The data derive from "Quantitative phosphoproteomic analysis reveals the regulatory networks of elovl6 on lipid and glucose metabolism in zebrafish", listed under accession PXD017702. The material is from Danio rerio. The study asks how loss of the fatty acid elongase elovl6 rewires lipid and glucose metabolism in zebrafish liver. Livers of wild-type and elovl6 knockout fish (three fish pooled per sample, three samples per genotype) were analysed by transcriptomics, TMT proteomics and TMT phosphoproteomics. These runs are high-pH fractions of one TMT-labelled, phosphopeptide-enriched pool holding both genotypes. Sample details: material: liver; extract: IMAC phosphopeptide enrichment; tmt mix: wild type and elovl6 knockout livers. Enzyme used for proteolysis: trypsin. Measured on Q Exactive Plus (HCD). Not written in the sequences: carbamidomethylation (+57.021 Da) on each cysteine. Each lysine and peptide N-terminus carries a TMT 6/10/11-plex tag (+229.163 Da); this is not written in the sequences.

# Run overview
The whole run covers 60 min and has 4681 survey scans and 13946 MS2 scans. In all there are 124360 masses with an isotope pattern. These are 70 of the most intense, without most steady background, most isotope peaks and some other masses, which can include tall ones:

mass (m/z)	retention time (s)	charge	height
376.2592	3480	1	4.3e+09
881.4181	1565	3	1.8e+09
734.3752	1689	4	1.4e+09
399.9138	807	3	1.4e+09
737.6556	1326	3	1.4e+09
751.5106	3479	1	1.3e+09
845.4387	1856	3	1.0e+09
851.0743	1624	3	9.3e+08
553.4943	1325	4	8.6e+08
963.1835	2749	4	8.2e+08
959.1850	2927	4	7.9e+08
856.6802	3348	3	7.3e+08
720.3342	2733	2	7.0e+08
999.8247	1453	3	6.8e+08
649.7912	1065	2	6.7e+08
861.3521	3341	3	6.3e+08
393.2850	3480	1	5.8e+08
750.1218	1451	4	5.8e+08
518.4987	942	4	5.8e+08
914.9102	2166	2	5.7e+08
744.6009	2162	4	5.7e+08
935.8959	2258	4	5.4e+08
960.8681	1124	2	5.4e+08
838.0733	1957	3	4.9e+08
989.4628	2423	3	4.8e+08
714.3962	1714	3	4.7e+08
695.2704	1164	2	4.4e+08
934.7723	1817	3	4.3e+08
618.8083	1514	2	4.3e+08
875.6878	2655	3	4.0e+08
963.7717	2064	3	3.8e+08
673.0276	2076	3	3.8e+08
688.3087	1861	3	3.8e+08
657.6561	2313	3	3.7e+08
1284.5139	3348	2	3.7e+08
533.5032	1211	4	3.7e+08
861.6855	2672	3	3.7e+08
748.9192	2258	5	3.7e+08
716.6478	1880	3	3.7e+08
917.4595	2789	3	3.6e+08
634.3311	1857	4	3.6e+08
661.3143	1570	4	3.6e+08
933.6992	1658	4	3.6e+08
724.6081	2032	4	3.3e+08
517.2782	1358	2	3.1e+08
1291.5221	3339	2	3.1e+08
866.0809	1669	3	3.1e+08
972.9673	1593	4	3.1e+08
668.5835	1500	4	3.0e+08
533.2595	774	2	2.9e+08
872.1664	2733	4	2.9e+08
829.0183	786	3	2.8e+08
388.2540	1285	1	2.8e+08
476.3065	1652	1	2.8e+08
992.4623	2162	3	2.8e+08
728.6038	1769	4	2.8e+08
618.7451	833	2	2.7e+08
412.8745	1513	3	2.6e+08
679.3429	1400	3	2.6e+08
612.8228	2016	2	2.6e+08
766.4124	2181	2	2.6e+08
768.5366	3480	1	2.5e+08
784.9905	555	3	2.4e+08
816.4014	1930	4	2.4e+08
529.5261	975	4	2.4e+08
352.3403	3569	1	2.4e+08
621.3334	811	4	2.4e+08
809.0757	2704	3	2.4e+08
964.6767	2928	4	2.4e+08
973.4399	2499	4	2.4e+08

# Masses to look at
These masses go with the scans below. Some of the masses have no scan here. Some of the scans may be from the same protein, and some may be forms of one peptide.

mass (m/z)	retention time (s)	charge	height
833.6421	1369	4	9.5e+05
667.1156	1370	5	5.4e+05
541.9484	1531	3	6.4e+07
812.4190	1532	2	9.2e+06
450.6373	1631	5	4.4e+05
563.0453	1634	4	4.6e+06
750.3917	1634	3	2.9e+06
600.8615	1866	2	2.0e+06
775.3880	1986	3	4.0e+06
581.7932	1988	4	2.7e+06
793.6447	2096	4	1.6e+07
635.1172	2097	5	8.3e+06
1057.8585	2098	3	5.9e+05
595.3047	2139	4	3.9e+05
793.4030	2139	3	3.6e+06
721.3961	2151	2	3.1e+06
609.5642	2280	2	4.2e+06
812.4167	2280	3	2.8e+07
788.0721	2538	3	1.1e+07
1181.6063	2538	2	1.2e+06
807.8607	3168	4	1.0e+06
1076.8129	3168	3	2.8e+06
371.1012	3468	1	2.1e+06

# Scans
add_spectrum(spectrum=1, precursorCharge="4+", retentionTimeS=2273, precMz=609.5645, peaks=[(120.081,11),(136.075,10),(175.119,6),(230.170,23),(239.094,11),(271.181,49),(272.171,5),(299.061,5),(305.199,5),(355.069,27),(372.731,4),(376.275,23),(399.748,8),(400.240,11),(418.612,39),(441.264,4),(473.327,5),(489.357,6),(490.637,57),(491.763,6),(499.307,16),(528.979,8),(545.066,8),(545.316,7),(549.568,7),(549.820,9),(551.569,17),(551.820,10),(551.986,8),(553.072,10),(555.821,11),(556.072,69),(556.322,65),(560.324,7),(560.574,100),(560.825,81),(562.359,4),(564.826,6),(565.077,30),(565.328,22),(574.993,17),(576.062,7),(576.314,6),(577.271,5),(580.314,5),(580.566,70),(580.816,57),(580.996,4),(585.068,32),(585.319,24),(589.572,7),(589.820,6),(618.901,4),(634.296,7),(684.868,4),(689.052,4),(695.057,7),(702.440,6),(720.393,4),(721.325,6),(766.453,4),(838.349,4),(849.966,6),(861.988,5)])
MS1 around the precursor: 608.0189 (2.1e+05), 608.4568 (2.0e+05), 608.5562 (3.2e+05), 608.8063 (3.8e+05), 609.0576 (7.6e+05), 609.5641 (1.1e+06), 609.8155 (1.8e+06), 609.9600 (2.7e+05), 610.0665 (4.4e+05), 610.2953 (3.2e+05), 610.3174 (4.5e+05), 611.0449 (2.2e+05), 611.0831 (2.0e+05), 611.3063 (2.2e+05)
Rank 1: TS(ph)VSS(ph)DTDLKLELRPR
Estimated probability: 25%
Other possibilities: TS(ph)VS(ph)SDTDLKLELRPR - 20%; T(ph)SVS(ph)SDTDLKLELRPR - 15%; T(ph)SVSS(ph)DTDLKLELRPR - 15%; other - 25%
The site of the modification is ambiguous.
Ion assignments, taking the likeliest candidate: 175.119 [y1], 230.170 [intact tag], 271.181 [y4²⁺], 272.171 [y2], 400.240 [b2-H3PO4], 418.612 [y8³⁺], 490.637 [y10³⁺], 499.307 [b3-H3PO4], 528.979 [y11³⁺], 562.359 [y7-NH3²⁺], 585.068 [p-H3PO4⁴⁺], 585.319 [p-H3PO4⁴⁺+i], 618.901 [y8-NH3²⁺], 766.453 [y6-NH3]

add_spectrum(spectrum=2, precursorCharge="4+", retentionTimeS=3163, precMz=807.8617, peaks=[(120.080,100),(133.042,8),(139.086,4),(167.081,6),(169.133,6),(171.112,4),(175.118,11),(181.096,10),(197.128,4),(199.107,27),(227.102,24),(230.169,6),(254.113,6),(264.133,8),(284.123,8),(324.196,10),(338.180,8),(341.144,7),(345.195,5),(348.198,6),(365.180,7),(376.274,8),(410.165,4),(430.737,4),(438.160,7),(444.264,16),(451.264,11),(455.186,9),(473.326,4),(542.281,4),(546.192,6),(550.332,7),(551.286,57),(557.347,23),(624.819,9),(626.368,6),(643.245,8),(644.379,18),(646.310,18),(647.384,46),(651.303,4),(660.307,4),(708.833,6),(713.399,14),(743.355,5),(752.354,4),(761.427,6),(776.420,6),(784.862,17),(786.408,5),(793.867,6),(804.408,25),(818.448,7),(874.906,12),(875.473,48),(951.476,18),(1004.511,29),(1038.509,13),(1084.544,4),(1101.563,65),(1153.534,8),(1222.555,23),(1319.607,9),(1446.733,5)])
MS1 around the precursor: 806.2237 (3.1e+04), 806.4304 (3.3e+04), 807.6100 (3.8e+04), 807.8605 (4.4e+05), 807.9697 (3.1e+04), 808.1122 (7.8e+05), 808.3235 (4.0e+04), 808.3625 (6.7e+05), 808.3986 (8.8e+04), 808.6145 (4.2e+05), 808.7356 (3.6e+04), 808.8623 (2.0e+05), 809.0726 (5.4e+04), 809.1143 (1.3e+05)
Rank 1: DVLSCFSDS(ph)PPST(ph)PTFPEGGNPVLYR
Estimated probability: 70%
Other possibilities: DVLSCFSDS(ph)PPS(ph)TPTFPEGGNPVLYR - 25%
The site of the modification is ambiguous.
Ion assignments, taking the likeliest candidate: 120.080 [imm. F], 133.042 [imm. C(cam)], 169.133 [int PV-CO], 171.112 [int PT-CO], 175.118 [y1], 181.096 [int PT-H2O], 197.128 [int PV], 199.107 [int PT], 227.102 [int PE], 230.169 [intact tag], 284.123 [int PEG], 324.196 [y5²⁺], 338.180 [y2], 341.144 [int PEGG], 345.195 [b1], 444.264 [b2], 451.264 [y3], 455.186 [int PEGGN], 542.281 [y10-H2O²⁺], 550.332 [y4], 551.286 [y10²⁺], 557.347 [b3], 624.819 [y11²⁺], 626.368 [b4-H2O], 644.379 [b4], 647.384 [y5], 761.427 [y6], 804.408 [b5], 818.448 [y7], 875.473 [y8], 951.476 [b6], 1004.511 [y9], 1038.509 [b7], 1084.544 [y10-NH3], 1101.563 [y10], 1153.534 [b8], 1222.555 [b9-H3PO4], 1319.607 [b10-H3PO4], 1446.733 [y13]

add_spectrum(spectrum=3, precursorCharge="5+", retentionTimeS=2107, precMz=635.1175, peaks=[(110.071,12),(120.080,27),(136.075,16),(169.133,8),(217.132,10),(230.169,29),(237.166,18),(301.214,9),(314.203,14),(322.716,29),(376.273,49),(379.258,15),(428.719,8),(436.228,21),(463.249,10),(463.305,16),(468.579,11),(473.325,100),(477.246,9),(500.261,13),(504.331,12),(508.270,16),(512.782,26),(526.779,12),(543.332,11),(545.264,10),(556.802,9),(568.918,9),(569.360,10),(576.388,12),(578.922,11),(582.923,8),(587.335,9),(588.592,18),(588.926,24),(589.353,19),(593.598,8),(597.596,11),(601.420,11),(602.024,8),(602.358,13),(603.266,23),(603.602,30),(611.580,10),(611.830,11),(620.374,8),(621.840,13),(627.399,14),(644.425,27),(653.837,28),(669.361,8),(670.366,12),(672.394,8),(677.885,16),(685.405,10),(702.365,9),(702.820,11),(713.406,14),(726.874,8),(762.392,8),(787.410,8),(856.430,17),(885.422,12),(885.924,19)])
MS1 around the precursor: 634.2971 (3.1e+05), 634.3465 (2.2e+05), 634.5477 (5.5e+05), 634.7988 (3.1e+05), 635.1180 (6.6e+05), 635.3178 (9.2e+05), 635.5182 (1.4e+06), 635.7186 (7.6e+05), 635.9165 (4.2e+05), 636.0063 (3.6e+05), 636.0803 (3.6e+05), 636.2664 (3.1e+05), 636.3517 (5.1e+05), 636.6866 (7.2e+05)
Rank 1: M(ox)IIS(ph)PERHDPFADGGKT(ph)PDPK
Estimated probability: 90%
Ion assignments: 110.071 [imm. H], 120.080 [imm. F], 230.169 [intact tag], 237.166 [y2²⁺], 376.273 [y1], 473.325 [y2], 587.335 [int DGGK], 620.374 [y8-H3PO4²⁺], 653.837 [b9-H3PO4²⁺], 669.361 [y8²⁺], 672.394 [b4-H3PO4], 677.885 [y9-H3PO4²⁺], 685.405 [y4], 702.365 [b10-H3PO4²⁺], 702.820 [b9²⁺], 713.406 [y10-H3PO4²⁺], 726.874 [y9²⁺], 762.392 [y10²⁺]

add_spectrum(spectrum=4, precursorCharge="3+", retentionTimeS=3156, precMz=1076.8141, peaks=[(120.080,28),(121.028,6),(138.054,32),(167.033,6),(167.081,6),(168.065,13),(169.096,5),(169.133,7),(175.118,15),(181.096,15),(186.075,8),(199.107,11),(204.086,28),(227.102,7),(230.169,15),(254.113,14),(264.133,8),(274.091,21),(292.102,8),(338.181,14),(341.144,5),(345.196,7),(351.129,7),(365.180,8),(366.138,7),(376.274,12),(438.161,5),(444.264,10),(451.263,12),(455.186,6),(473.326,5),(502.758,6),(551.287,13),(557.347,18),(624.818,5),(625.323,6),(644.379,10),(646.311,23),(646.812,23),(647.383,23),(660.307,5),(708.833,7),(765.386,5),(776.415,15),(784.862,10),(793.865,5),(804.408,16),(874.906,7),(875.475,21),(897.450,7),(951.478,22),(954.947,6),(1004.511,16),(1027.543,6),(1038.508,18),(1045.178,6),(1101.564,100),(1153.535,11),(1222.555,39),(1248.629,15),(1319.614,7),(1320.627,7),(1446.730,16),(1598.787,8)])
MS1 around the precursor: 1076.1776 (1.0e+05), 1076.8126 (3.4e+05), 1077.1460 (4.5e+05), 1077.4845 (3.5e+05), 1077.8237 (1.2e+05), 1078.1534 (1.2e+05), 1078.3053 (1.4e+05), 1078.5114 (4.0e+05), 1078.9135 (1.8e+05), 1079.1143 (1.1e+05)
Rank 1: DVLSCFSDS(ph)PPST(ph)PTFPEGGNPVLYR
Estimated probability: 85%
Other possibilities: DVLSCFSDS(ph)PPS(ph)TPTFPEGGNPVLYR - 15%
The site of the modification is ambiguous.
Ion assignments, taking the likeliest candidate: 120.080 [imm. F], 175.118 [y1], 181.096 [int PT-H2O], 199.107 [int PT], 227.102 [int PE], 230.169 [intact tag], 338.181 [y2], 341.144 [int PEGG], 345.196 [b1], 444.264 [b2], 451.263 [y3], 455.186 [int PEGGN], 502.758 [y9²⁺], 551.287 [y10²⁺], 557.347 [b3], 624.818 [y11²⁺], 625.323 [y11²⁺+i], 644.379 [b4], 647.383 [y5], 765.386 [y14-H3PO4²⁺], 776.415 [a5], 804.408 [b5], 875.475 [y8], 951.478 [b6], 954.947 [y17²⁺], 1004.511 [y9], 1038.508 [b7], 1101.564 [y10], 1153.535 [b8], 1222.555 [b9-H3PO4], 1248.629 [y11], 1319.614 [b10-H3PO4], 1320.627 [b10-H3PO4+i], 1446.730 [y13]

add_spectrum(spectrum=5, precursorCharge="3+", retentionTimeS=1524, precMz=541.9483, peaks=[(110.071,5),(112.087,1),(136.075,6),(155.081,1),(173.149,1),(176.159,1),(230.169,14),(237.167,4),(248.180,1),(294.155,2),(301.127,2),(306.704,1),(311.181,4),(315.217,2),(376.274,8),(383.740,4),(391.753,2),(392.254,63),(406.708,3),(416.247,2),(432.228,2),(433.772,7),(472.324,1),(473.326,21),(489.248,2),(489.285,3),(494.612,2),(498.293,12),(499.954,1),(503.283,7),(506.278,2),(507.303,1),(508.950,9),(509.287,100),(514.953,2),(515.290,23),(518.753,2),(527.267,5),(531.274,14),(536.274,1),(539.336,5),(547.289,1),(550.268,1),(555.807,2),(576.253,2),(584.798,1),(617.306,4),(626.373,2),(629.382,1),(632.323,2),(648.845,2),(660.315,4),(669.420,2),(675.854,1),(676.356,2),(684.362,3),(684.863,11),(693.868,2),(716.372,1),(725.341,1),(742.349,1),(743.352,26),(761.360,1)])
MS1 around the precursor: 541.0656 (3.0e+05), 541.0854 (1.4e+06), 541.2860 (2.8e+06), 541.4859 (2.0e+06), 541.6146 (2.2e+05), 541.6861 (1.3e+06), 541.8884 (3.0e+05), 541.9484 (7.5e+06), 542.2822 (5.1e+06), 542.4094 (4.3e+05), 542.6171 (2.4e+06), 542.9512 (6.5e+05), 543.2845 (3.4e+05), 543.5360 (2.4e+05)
Rank 1: WDET(ph)PGRPK
Estimated probability: 99%
Ion assignments: 112.087 [imm. R-NH3], 155.081 [int PG], 230.169 [intact tag], 237.167 [y2²⁺], 306.704 [y3-NH3²⁺], 311.181 [int PGR], 315.217 [y3²⁺], 376.274 [y1], 383.740 [y5-NH3²⁺], 392.254 [y5²⁺], 416.247 [b1], 433.772 [y6-H3PO4²⁺], 473.326 [y2], 498.293 [y7-H3PO4²⁺], 503.283 [a2], 509.287 [p-H3PO4³⁺], 527.267 [b7-H3PO4²⁺], 531.274 [b2], 536.274 [p-NH3³⁺], 555.807 [y8-H3PO4²⁺], 576.253 [b7²⁺], 632.323 [a3], 660.315 [b3], 669.420 [y4-NH3], 743.352 [b4-H3PO4]

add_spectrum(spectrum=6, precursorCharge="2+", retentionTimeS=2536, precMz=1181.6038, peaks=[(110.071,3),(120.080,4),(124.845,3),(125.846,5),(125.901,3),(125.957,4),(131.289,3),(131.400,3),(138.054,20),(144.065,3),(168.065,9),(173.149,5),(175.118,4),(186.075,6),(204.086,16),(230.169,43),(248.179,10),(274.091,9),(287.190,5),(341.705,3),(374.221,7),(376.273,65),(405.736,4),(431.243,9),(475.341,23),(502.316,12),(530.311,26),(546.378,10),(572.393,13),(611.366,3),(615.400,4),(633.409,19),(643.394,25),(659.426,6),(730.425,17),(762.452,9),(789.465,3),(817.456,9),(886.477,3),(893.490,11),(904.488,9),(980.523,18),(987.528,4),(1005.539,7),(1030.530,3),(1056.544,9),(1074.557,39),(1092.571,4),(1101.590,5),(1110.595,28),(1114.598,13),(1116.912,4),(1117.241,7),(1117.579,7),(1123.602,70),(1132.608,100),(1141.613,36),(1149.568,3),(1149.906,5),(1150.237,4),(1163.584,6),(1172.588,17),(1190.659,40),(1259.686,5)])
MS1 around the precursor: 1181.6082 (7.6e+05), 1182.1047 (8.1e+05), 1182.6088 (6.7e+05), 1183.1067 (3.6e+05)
Rank 1: GSGVLSSSTS(ph)PISMESAVK
Estimated probability: 99%
Ion assignments: 230.169 [intact tag], 287.190 [b1], 374.221 [b2], 376.273 [y1], 431.243 [b3], 475.341 [y2], 502.316 [a4], 530.311 [b4], 546.378 [y3], 615.400 [y4-H2O], 633.409 [y4], 643.394 [b5], 730.425 [b6], 762.452 [y5], 789.465 [a7], 817.456 [b7], 886.477 [b8-H2O], 893.490 [y6], 904.488 [b8], 980.523 [y7], 987.528 [b9-H2O], 1005.539 [b9], 1074.557 [b10-H3PO4], 1132.608 [p-H3PO4²⁺], 1172.588 [p-H2O²⁺], 1190.659 [y9], 1259.686 [y10-H3PO4]

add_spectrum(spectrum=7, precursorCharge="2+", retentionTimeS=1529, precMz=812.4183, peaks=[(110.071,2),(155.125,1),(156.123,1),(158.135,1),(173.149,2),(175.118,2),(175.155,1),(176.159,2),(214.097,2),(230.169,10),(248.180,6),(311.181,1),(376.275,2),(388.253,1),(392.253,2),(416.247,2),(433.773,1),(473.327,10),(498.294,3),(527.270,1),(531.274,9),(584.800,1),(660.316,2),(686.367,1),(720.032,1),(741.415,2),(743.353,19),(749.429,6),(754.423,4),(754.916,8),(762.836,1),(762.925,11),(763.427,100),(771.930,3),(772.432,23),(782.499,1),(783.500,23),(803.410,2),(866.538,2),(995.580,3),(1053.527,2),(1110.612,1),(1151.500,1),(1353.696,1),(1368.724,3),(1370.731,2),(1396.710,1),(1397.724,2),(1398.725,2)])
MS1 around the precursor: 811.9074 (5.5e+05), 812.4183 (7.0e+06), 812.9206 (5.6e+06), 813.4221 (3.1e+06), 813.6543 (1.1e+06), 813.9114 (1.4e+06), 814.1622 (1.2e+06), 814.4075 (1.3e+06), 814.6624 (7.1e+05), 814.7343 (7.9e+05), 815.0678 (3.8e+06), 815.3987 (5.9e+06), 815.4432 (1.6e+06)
Same neutral mass as scan 5, at another charge and at about the same time. Shared peaks include that scan's b1, b2, b3, y1, y2 and y5²⁺.
Rank 1: WDET(ph)PGRPK
Estimated probability: 99%
Ion assignments: 230.169 [intact tag], 311.181 [int PGR], 376.275 [y1], 388.253 [a1], 392.253 [y5²⁺], 416.247 [b1], 433.773 [y6-H3PO4²⁺], 473.327 [y2], 498.294 [y7-H3PO4²⁺], 527.270 [b7-H3PO4²⁺], 531.274 [b2], 660.316 [b3], 743.353 [b4-H3PO4], 763.427 [p-H3PO4²⁺], 783.500 [y5], 803.410 [p-H2O²⁺], 866.538 [y6-H3PO4], 995.580 [y7-H3PO4], 1053.527 [b7-H3PO4], 1110.612 [y8-H3PO4], 1151.500 [b7]

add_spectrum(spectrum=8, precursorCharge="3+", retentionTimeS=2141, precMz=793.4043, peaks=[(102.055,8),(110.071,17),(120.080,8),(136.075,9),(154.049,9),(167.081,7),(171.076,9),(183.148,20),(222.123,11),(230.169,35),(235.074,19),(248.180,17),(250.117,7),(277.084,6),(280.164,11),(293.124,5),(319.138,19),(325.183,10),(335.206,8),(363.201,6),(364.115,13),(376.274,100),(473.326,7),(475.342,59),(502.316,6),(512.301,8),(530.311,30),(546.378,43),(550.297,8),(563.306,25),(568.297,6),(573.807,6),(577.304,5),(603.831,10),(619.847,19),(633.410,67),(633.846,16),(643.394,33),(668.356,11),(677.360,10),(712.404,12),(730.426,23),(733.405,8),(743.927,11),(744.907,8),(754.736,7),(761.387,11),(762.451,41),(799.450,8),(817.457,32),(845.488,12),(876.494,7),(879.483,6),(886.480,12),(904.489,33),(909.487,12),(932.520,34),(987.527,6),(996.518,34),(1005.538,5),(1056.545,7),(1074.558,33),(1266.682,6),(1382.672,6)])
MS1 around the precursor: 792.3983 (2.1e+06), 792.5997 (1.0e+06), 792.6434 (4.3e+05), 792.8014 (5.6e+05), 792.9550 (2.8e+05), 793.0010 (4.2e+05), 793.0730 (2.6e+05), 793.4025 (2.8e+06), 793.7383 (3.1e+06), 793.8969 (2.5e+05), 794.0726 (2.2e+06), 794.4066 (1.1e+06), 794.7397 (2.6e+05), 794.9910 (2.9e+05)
Compared with scan 6, the neutral mass is about 16.00 Da heavier. The peaks in common include scan 6's b7, b8, b9, y1, y2, y3, y4 and y5. Shifted by that mass: scan 6's y6 to 909.487, y7 to 996.518.
Rank 1: GSGVLSSSTS(ph)PISM(ox)ESAVK
Estimated probability: 98%
Ion assignments: 102.055 [imm. E], 230.169 [intact tag], 235.074 [int SM(ox)], 277.084 [int M(ox)E], 364.115 [int SM(ox)E], 376.274 [y1], 475.342 [y2], 502.316 [a4], 512.301 [b4-H2O], 530.311 [b4], 546.378 [y3], 603.831 [y9²⁺], 633.410 [y4], 643.394 [b5], 730.426 [b6], 762.451 [y5], 799.450 [b7-H2O], 817.457 [b7], 845.488 [y6-CH4SO], 876.494 [a8], 886.480 [b8-H2O], 904.489 [b8], 909.487 [y6], 932.520 [y7-CH4SO], 987.527 [b9-H2O], 996.518 [y7], 1005.538 [b9], 1074.558 [b10-H3PO4], 1382.672 [b12]

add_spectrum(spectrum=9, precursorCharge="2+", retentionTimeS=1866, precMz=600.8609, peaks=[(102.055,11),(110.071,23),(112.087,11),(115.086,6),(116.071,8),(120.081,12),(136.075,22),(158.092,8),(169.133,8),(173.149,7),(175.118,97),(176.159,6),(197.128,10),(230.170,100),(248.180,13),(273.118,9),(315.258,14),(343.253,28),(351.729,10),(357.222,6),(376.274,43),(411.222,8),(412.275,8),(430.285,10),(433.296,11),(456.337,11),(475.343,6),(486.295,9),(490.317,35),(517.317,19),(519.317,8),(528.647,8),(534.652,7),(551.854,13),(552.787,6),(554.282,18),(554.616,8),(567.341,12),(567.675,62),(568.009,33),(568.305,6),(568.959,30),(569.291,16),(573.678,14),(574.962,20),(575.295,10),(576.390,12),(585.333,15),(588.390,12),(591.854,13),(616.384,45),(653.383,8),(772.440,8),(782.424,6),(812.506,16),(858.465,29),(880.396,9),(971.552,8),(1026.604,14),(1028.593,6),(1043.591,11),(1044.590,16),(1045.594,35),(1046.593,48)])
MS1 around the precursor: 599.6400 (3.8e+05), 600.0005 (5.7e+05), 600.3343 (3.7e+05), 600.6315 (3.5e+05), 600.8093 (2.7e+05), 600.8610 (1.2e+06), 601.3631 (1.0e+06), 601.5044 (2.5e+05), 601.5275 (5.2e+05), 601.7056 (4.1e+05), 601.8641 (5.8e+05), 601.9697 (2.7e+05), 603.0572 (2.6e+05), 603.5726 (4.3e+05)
Rank 1: LSSVPVVDR
Estimated probability: 99%
Ion assignments: 112.087 [imm. R-NH3], 158.092 [y1-NH3], 175.118 [y1], 230.170 [intact tag], 273.118 [y2-NH3], 315.258 [a1], 343.253 [b1], 411.222 [int PVVD], 412.275 [b2-H2O], 430.285 [b2], 517.317 [b3], 568.305 [y5-NH3], 585.333 [y5], 588.390 [a4], 591.854 [p-H2O²⁺], 616.384 [b4], 812.506 [b6], 858.465 [y8], 1026.604 [b8]

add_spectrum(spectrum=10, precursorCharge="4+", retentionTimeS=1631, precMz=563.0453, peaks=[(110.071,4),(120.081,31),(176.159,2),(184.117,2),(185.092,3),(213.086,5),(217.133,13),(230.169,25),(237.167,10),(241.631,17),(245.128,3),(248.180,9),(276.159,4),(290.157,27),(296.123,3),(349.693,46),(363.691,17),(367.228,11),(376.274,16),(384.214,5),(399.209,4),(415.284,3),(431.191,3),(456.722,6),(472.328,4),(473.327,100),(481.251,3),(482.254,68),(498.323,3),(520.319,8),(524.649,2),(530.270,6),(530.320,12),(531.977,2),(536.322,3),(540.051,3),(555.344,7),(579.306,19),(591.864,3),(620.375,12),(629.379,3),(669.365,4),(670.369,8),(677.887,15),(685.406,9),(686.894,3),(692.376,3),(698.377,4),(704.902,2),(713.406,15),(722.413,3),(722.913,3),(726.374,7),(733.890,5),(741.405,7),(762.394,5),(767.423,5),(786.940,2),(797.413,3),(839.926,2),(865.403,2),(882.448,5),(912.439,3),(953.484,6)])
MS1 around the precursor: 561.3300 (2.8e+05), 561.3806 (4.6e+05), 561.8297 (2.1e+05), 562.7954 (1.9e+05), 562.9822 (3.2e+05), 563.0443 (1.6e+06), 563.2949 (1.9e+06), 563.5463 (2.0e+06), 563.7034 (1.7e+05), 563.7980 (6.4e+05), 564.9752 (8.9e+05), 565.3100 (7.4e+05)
Compared with scan 3, the neutral mass is about 922.40 Da lighter. Recurring here: that scan's y1, y2, y2²⁺, y4, y8²⁺ and y10²⁺.
Rank 1: HDPFADGGKT(ph)PDPK
Estimated probability: 99%
Ion assignments: 110.071 [imm. H], 120.081 [imm. F], 184.117 [b1²⁺], 185.092 [int DP-CO], 213.086 [int DP], 217.133 [int PF-CO], 230.169 [intact tag], 237.167 [y2²⁺], 241.631 [b2²⁺], 245.128 [int PF], 290.157 [b3²⁺], 363.691 [b4²⁺], 367.228 [b1], 376.274 [y1], 399.209 [b5²⁺], 415.284 [int GK], 431.191 [int DPFA], 456.722 [b6²⁺], 473.327 [y2], 482.254 [b2], 579.306 [b3], 591.864 [y7-H3PO4²⁺], 620.375 [y8-H3PO4²⁺], 669.365 [y8²⁺], 677.887 [y9-H3PO4²⁺], 685.406 [y4], 692.376 [b9²⁺], 698.377 [a4], 713.406 [y10-H3PO4²⁺], 726.374 [b4], 733.890 [b10-H3PO4²⁺], 762.394 [y10²⁺], 786.940 [y11-H3PO4²⁺], 797.413 [b5], 839.926 [b12-H3PO4²⁺], 912.439 [b6]

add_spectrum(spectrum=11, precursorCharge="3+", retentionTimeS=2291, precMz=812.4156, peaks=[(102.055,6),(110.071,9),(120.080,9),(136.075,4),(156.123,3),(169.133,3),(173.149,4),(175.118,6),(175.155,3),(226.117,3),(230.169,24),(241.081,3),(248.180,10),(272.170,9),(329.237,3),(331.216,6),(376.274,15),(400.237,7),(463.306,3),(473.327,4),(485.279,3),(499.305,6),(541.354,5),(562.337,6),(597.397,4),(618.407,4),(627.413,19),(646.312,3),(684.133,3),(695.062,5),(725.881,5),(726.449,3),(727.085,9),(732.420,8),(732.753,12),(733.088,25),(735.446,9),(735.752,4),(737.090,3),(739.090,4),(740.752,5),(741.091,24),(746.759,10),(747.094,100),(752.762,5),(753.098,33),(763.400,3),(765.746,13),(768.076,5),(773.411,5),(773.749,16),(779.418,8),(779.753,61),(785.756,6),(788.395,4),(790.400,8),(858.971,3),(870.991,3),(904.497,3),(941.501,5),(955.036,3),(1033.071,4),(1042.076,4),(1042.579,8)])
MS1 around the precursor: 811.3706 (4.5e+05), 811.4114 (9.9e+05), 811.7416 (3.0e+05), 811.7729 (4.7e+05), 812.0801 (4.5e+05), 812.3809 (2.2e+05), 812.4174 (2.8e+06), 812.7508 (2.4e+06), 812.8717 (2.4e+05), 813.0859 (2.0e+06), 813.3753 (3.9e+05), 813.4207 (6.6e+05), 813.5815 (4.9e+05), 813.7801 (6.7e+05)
Rank 1: TS(ph)VSSDT(ph)DLKLELRPR
Estimated probability: 55%
Other possibilities: TS(ph)VSS(ph)DTDLKLELRPR - 20%; TS(ph)VS(ph)SDTDLKLELRPR - 15%
The site of the modification is ambiguous.
Ion assignments, taking the likeliest candidate: 102.055 [imm. E], 175.118 [y1], 230.169 [intact tag], 272.170 [y2], 331.216 [b1], 400.237 [b2-H3PO4], 499.305 [b3-H3PO4], 541.354 [y4], 618.407 [y8-H2O²⁺], 627.413 [y8²⁺], 726.449 [y10-H3PO4²⁺], 779.753 [p-H3PO4³⁺], 788.395 [b6-H3PO4], 870.991 [y13-H3PO4²⁺]

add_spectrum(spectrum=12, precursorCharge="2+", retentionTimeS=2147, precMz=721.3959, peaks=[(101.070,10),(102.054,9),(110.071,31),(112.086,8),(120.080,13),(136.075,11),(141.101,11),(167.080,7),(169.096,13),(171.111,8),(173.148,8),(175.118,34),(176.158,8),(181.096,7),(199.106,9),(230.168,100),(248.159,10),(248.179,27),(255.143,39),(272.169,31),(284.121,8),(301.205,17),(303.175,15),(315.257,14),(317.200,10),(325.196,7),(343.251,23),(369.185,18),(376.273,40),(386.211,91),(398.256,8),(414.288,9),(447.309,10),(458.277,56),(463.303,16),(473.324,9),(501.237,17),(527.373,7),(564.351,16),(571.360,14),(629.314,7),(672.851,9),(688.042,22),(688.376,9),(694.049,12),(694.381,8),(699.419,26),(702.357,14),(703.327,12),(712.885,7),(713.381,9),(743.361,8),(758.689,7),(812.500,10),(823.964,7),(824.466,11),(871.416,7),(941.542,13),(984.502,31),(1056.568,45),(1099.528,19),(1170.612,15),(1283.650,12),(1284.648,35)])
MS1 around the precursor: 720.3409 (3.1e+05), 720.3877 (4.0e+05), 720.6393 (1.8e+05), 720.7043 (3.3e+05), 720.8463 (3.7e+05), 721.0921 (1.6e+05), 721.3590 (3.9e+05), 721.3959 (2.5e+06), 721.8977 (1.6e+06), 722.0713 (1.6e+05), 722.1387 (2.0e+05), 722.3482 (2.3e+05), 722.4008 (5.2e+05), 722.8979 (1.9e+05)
Rank 1: LDLQLEDNPR
Estimated probability: 99%
Ion assignments: 101.070 [imm. Q], 102.054 [imm. E], 112.086 [imm. R-NH3], 175.118 [y1], 230.168 [intact tag], 255.143 [y2-NH3], 272.169 [y2], 315.257 [a1], 343.251 [b1], 369.185 [y3-NH3], 386.211 [y3], 458.277 [b2], 501.237 [y4], 571.360 [b3], 699.419 [b4], 743.361 [y6], 812.500 [b5], 871.416 [y7], 941.542 [b6], 984.502 [y8], 1056.568 [b7], 1099.528 [y9], 1170.612 [b8]

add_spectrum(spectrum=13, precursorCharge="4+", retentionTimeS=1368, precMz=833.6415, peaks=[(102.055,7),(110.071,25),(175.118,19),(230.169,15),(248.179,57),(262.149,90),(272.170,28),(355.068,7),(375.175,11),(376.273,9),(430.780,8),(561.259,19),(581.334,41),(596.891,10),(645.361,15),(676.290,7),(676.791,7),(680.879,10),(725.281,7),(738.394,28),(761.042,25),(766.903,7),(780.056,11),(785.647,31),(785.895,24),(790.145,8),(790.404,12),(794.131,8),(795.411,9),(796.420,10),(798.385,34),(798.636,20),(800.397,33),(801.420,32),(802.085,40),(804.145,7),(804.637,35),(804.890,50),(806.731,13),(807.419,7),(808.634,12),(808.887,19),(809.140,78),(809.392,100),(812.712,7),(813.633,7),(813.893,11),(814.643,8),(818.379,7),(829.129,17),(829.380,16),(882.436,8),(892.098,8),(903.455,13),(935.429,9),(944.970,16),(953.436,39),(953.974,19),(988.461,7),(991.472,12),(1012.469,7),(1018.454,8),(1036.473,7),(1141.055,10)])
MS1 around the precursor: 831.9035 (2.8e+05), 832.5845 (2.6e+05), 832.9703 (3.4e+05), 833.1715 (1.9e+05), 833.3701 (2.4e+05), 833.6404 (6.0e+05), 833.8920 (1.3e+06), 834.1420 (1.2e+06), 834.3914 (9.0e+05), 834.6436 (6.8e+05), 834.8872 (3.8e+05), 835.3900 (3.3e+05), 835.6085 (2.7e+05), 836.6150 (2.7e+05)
Rank 1: KVSSWDQADGGSETPGHT(ph)PGHTPSN(deam)SR
Estimated probability: 90%
Ion assignments: 102.055 [imm. E], 110.071 [imm. H], 175.118 [y1], 230.169 [intact tag], 262.149 [y2], 430.780 [b4²⁺], 561.259 [y5], 581.334 [b6²⁺], 645.361 [b7²⁺], 680.879 [b8²⁺], 738.394 [b9²⁺], 766.903 [b10²⁺], 795.411 [b11²⁺], 809.140 [p-H3PO4⁴⁺], 809.392 [p-H3PO4⁴⁺+i], 829.129 [p-H2O⁴⁺], 829.380 [p-NH3⁴⁺], 903.455 [b13²⁺], 935.429 [y9-H2O], 944.970 [b14-H2O²⁺], 953.436 [y9], 953.974 [b14²⁺], 1036.473 [y10-H3PO4], 1141.055 [b18-H3PO4²⁺]

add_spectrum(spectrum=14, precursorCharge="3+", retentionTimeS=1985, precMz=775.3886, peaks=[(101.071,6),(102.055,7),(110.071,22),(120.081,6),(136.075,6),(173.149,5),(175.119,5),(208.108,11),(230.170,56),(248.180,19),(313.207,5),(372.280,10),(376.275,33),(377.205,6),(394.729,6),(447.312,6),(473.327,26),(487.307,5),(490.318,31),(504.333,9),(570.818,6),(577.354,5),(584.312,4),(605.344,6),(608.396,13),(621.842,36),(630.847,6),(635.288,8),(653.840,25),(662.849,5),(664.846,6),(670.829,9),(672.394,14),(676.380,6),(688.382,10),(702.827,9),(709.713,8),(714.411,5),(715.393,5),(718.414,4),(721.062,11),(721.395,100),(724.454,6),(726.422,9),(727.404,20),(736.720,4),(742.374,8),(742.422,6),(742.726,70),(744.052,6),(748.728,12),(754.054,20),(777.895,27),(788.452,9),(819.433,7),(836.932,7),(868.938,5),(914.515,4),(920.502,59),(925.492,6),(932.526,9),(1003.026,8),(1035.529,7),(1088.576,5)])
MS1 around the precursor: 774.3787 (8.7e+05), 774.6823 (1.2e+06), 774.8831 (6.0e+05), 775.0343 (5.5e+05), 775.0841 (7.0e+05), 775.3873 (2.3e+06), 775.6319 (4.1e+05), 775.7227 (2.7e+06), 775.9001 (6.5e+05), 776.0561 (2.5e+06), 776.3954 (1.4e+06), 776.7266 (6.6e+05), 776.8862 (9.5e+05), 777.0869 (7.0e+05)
Rank 1: M(ox)IIS(ph)PERHDPFADGGK
Estimated probability: 99%
Ion assignments: 102.055 [imm. E], 110.071 [imm. H], 120.081 [imm. F], 230.170 [intact tag], 376.275 [y1], 377.205 [b1], 490.318 [y3], 605.344 [y4], 635.288 [int PERHD], 653.840 [b9-H3PO4²⁺], 664.846 [y10²⁺], 672.394 [b4-H3PO4], 676.380 [y5], 702.827 [b9²⁺], 742.726 [p-H3PO4³⁺], 754.054 [p-CH4SO³⁺], 777.895 [y12²⁺], 868.938 [b13-H3PO4²⁺], 920.502 [y7], 925.492 [y15-H3PO4²⁺], 1035.529 [y8]

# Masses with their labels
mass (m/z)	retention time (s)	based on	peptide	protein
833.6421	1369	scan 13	KVSSWDQADGGSETPGHT(ph)PGHTPSN(deam)SR	sf3b1
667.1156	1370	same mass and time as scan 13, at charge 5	KVSSWDQADGGSETPGHT(ph)PGHTPSN(deam)SR	sf3b1
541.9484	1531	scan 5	WDET(ph)PGRPK	sf3b1
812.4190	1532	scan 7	WDET(ph)PGRPK	sf3b1
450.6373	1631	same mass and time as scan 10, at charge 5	HDPFADGGKT(ph)PDPK	sf3b1
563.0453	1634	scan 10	HDPFADGGKT(ph)PDPK	sf3b1
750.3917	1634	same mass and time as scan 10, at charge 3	HDPFADGGKT(ph)PDPK	sf3b1
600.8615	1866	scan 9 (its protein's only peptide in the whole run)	LSSVPVVDR	cwc27 (rests on one peptide)
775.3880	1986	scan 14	M(ox)IIS(ph)PERHDPFADGGK	sf3b1
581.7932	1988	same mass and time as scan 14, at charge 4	M(ox)IIS(ph)PERHDPFADGGK	sf3b1
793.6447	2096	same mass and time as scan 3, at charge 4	M(ox)IIS(ph)PERHDPFADGGKT(ph)PDPK	sf3b1
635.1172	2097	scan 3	M(ox)IIS(ph)PERHDPFADGGKT(ph)PDPK	sf3b1
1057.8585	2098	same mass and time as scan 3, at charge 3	M(ox)IIS(ph)PERHDPFADGGKT(ph)PDPK	sf3b1
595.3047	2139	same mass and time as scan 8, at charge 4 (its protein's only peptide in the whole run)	GSGVLSSSTS(ph)PISM(ox)ESAVK	taf6 (rests on one peptide)
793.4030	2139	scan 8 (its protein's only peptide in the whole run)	GSGVLSSSTS(ph)PISM(ox)ESAVK	taf6 (rests on one peptide)
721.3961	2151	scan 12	LDLQLEDNPR	acaca
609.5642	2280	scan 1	TS(ph)VSS(ph)DTDLKLELRPR (only a guess)	nherf1b, if the peptide is right
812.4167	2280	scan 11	TS(ph)VSSDT(ph)DLKLELRPR (site uncertain)	nherf1b
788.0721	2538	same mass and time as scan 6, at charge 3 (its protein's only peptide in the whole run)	GSGVLSSSTS(ph)PISMESAVK	taf6 (rests on one peptide)
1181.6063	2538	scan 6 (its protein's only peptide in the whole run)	GSGVLSSSTS(ph)PISMESAVK	taf6 (rests on one peptide)
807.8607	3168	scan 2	DVLSCFSDS(ph)PPST(ph)PTFPEGGNPVLYR (site uncertain)	acaca
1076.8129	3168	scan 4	DVLSCFSDS(ph)PPST(ph)PTFPEGGNPVLYR (site uncertain)	acaca
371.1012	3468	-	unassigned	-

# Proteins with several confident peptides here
- Scans 2, 4 and 12: 2 peptides of acetyl-CoA carboxylase (acaca, A0A8M9PK80). These scans cover residues 39-48 and 1285-1310 of its 2425 residues.
- Scans 3, 5, 7, 10, 13 and 14: 5 peptides of Splicing factor 3B subunit 1 (sf3b1, F1QQZ1). These scans cover residues 128-148 and 217-252 of its 1315 residues.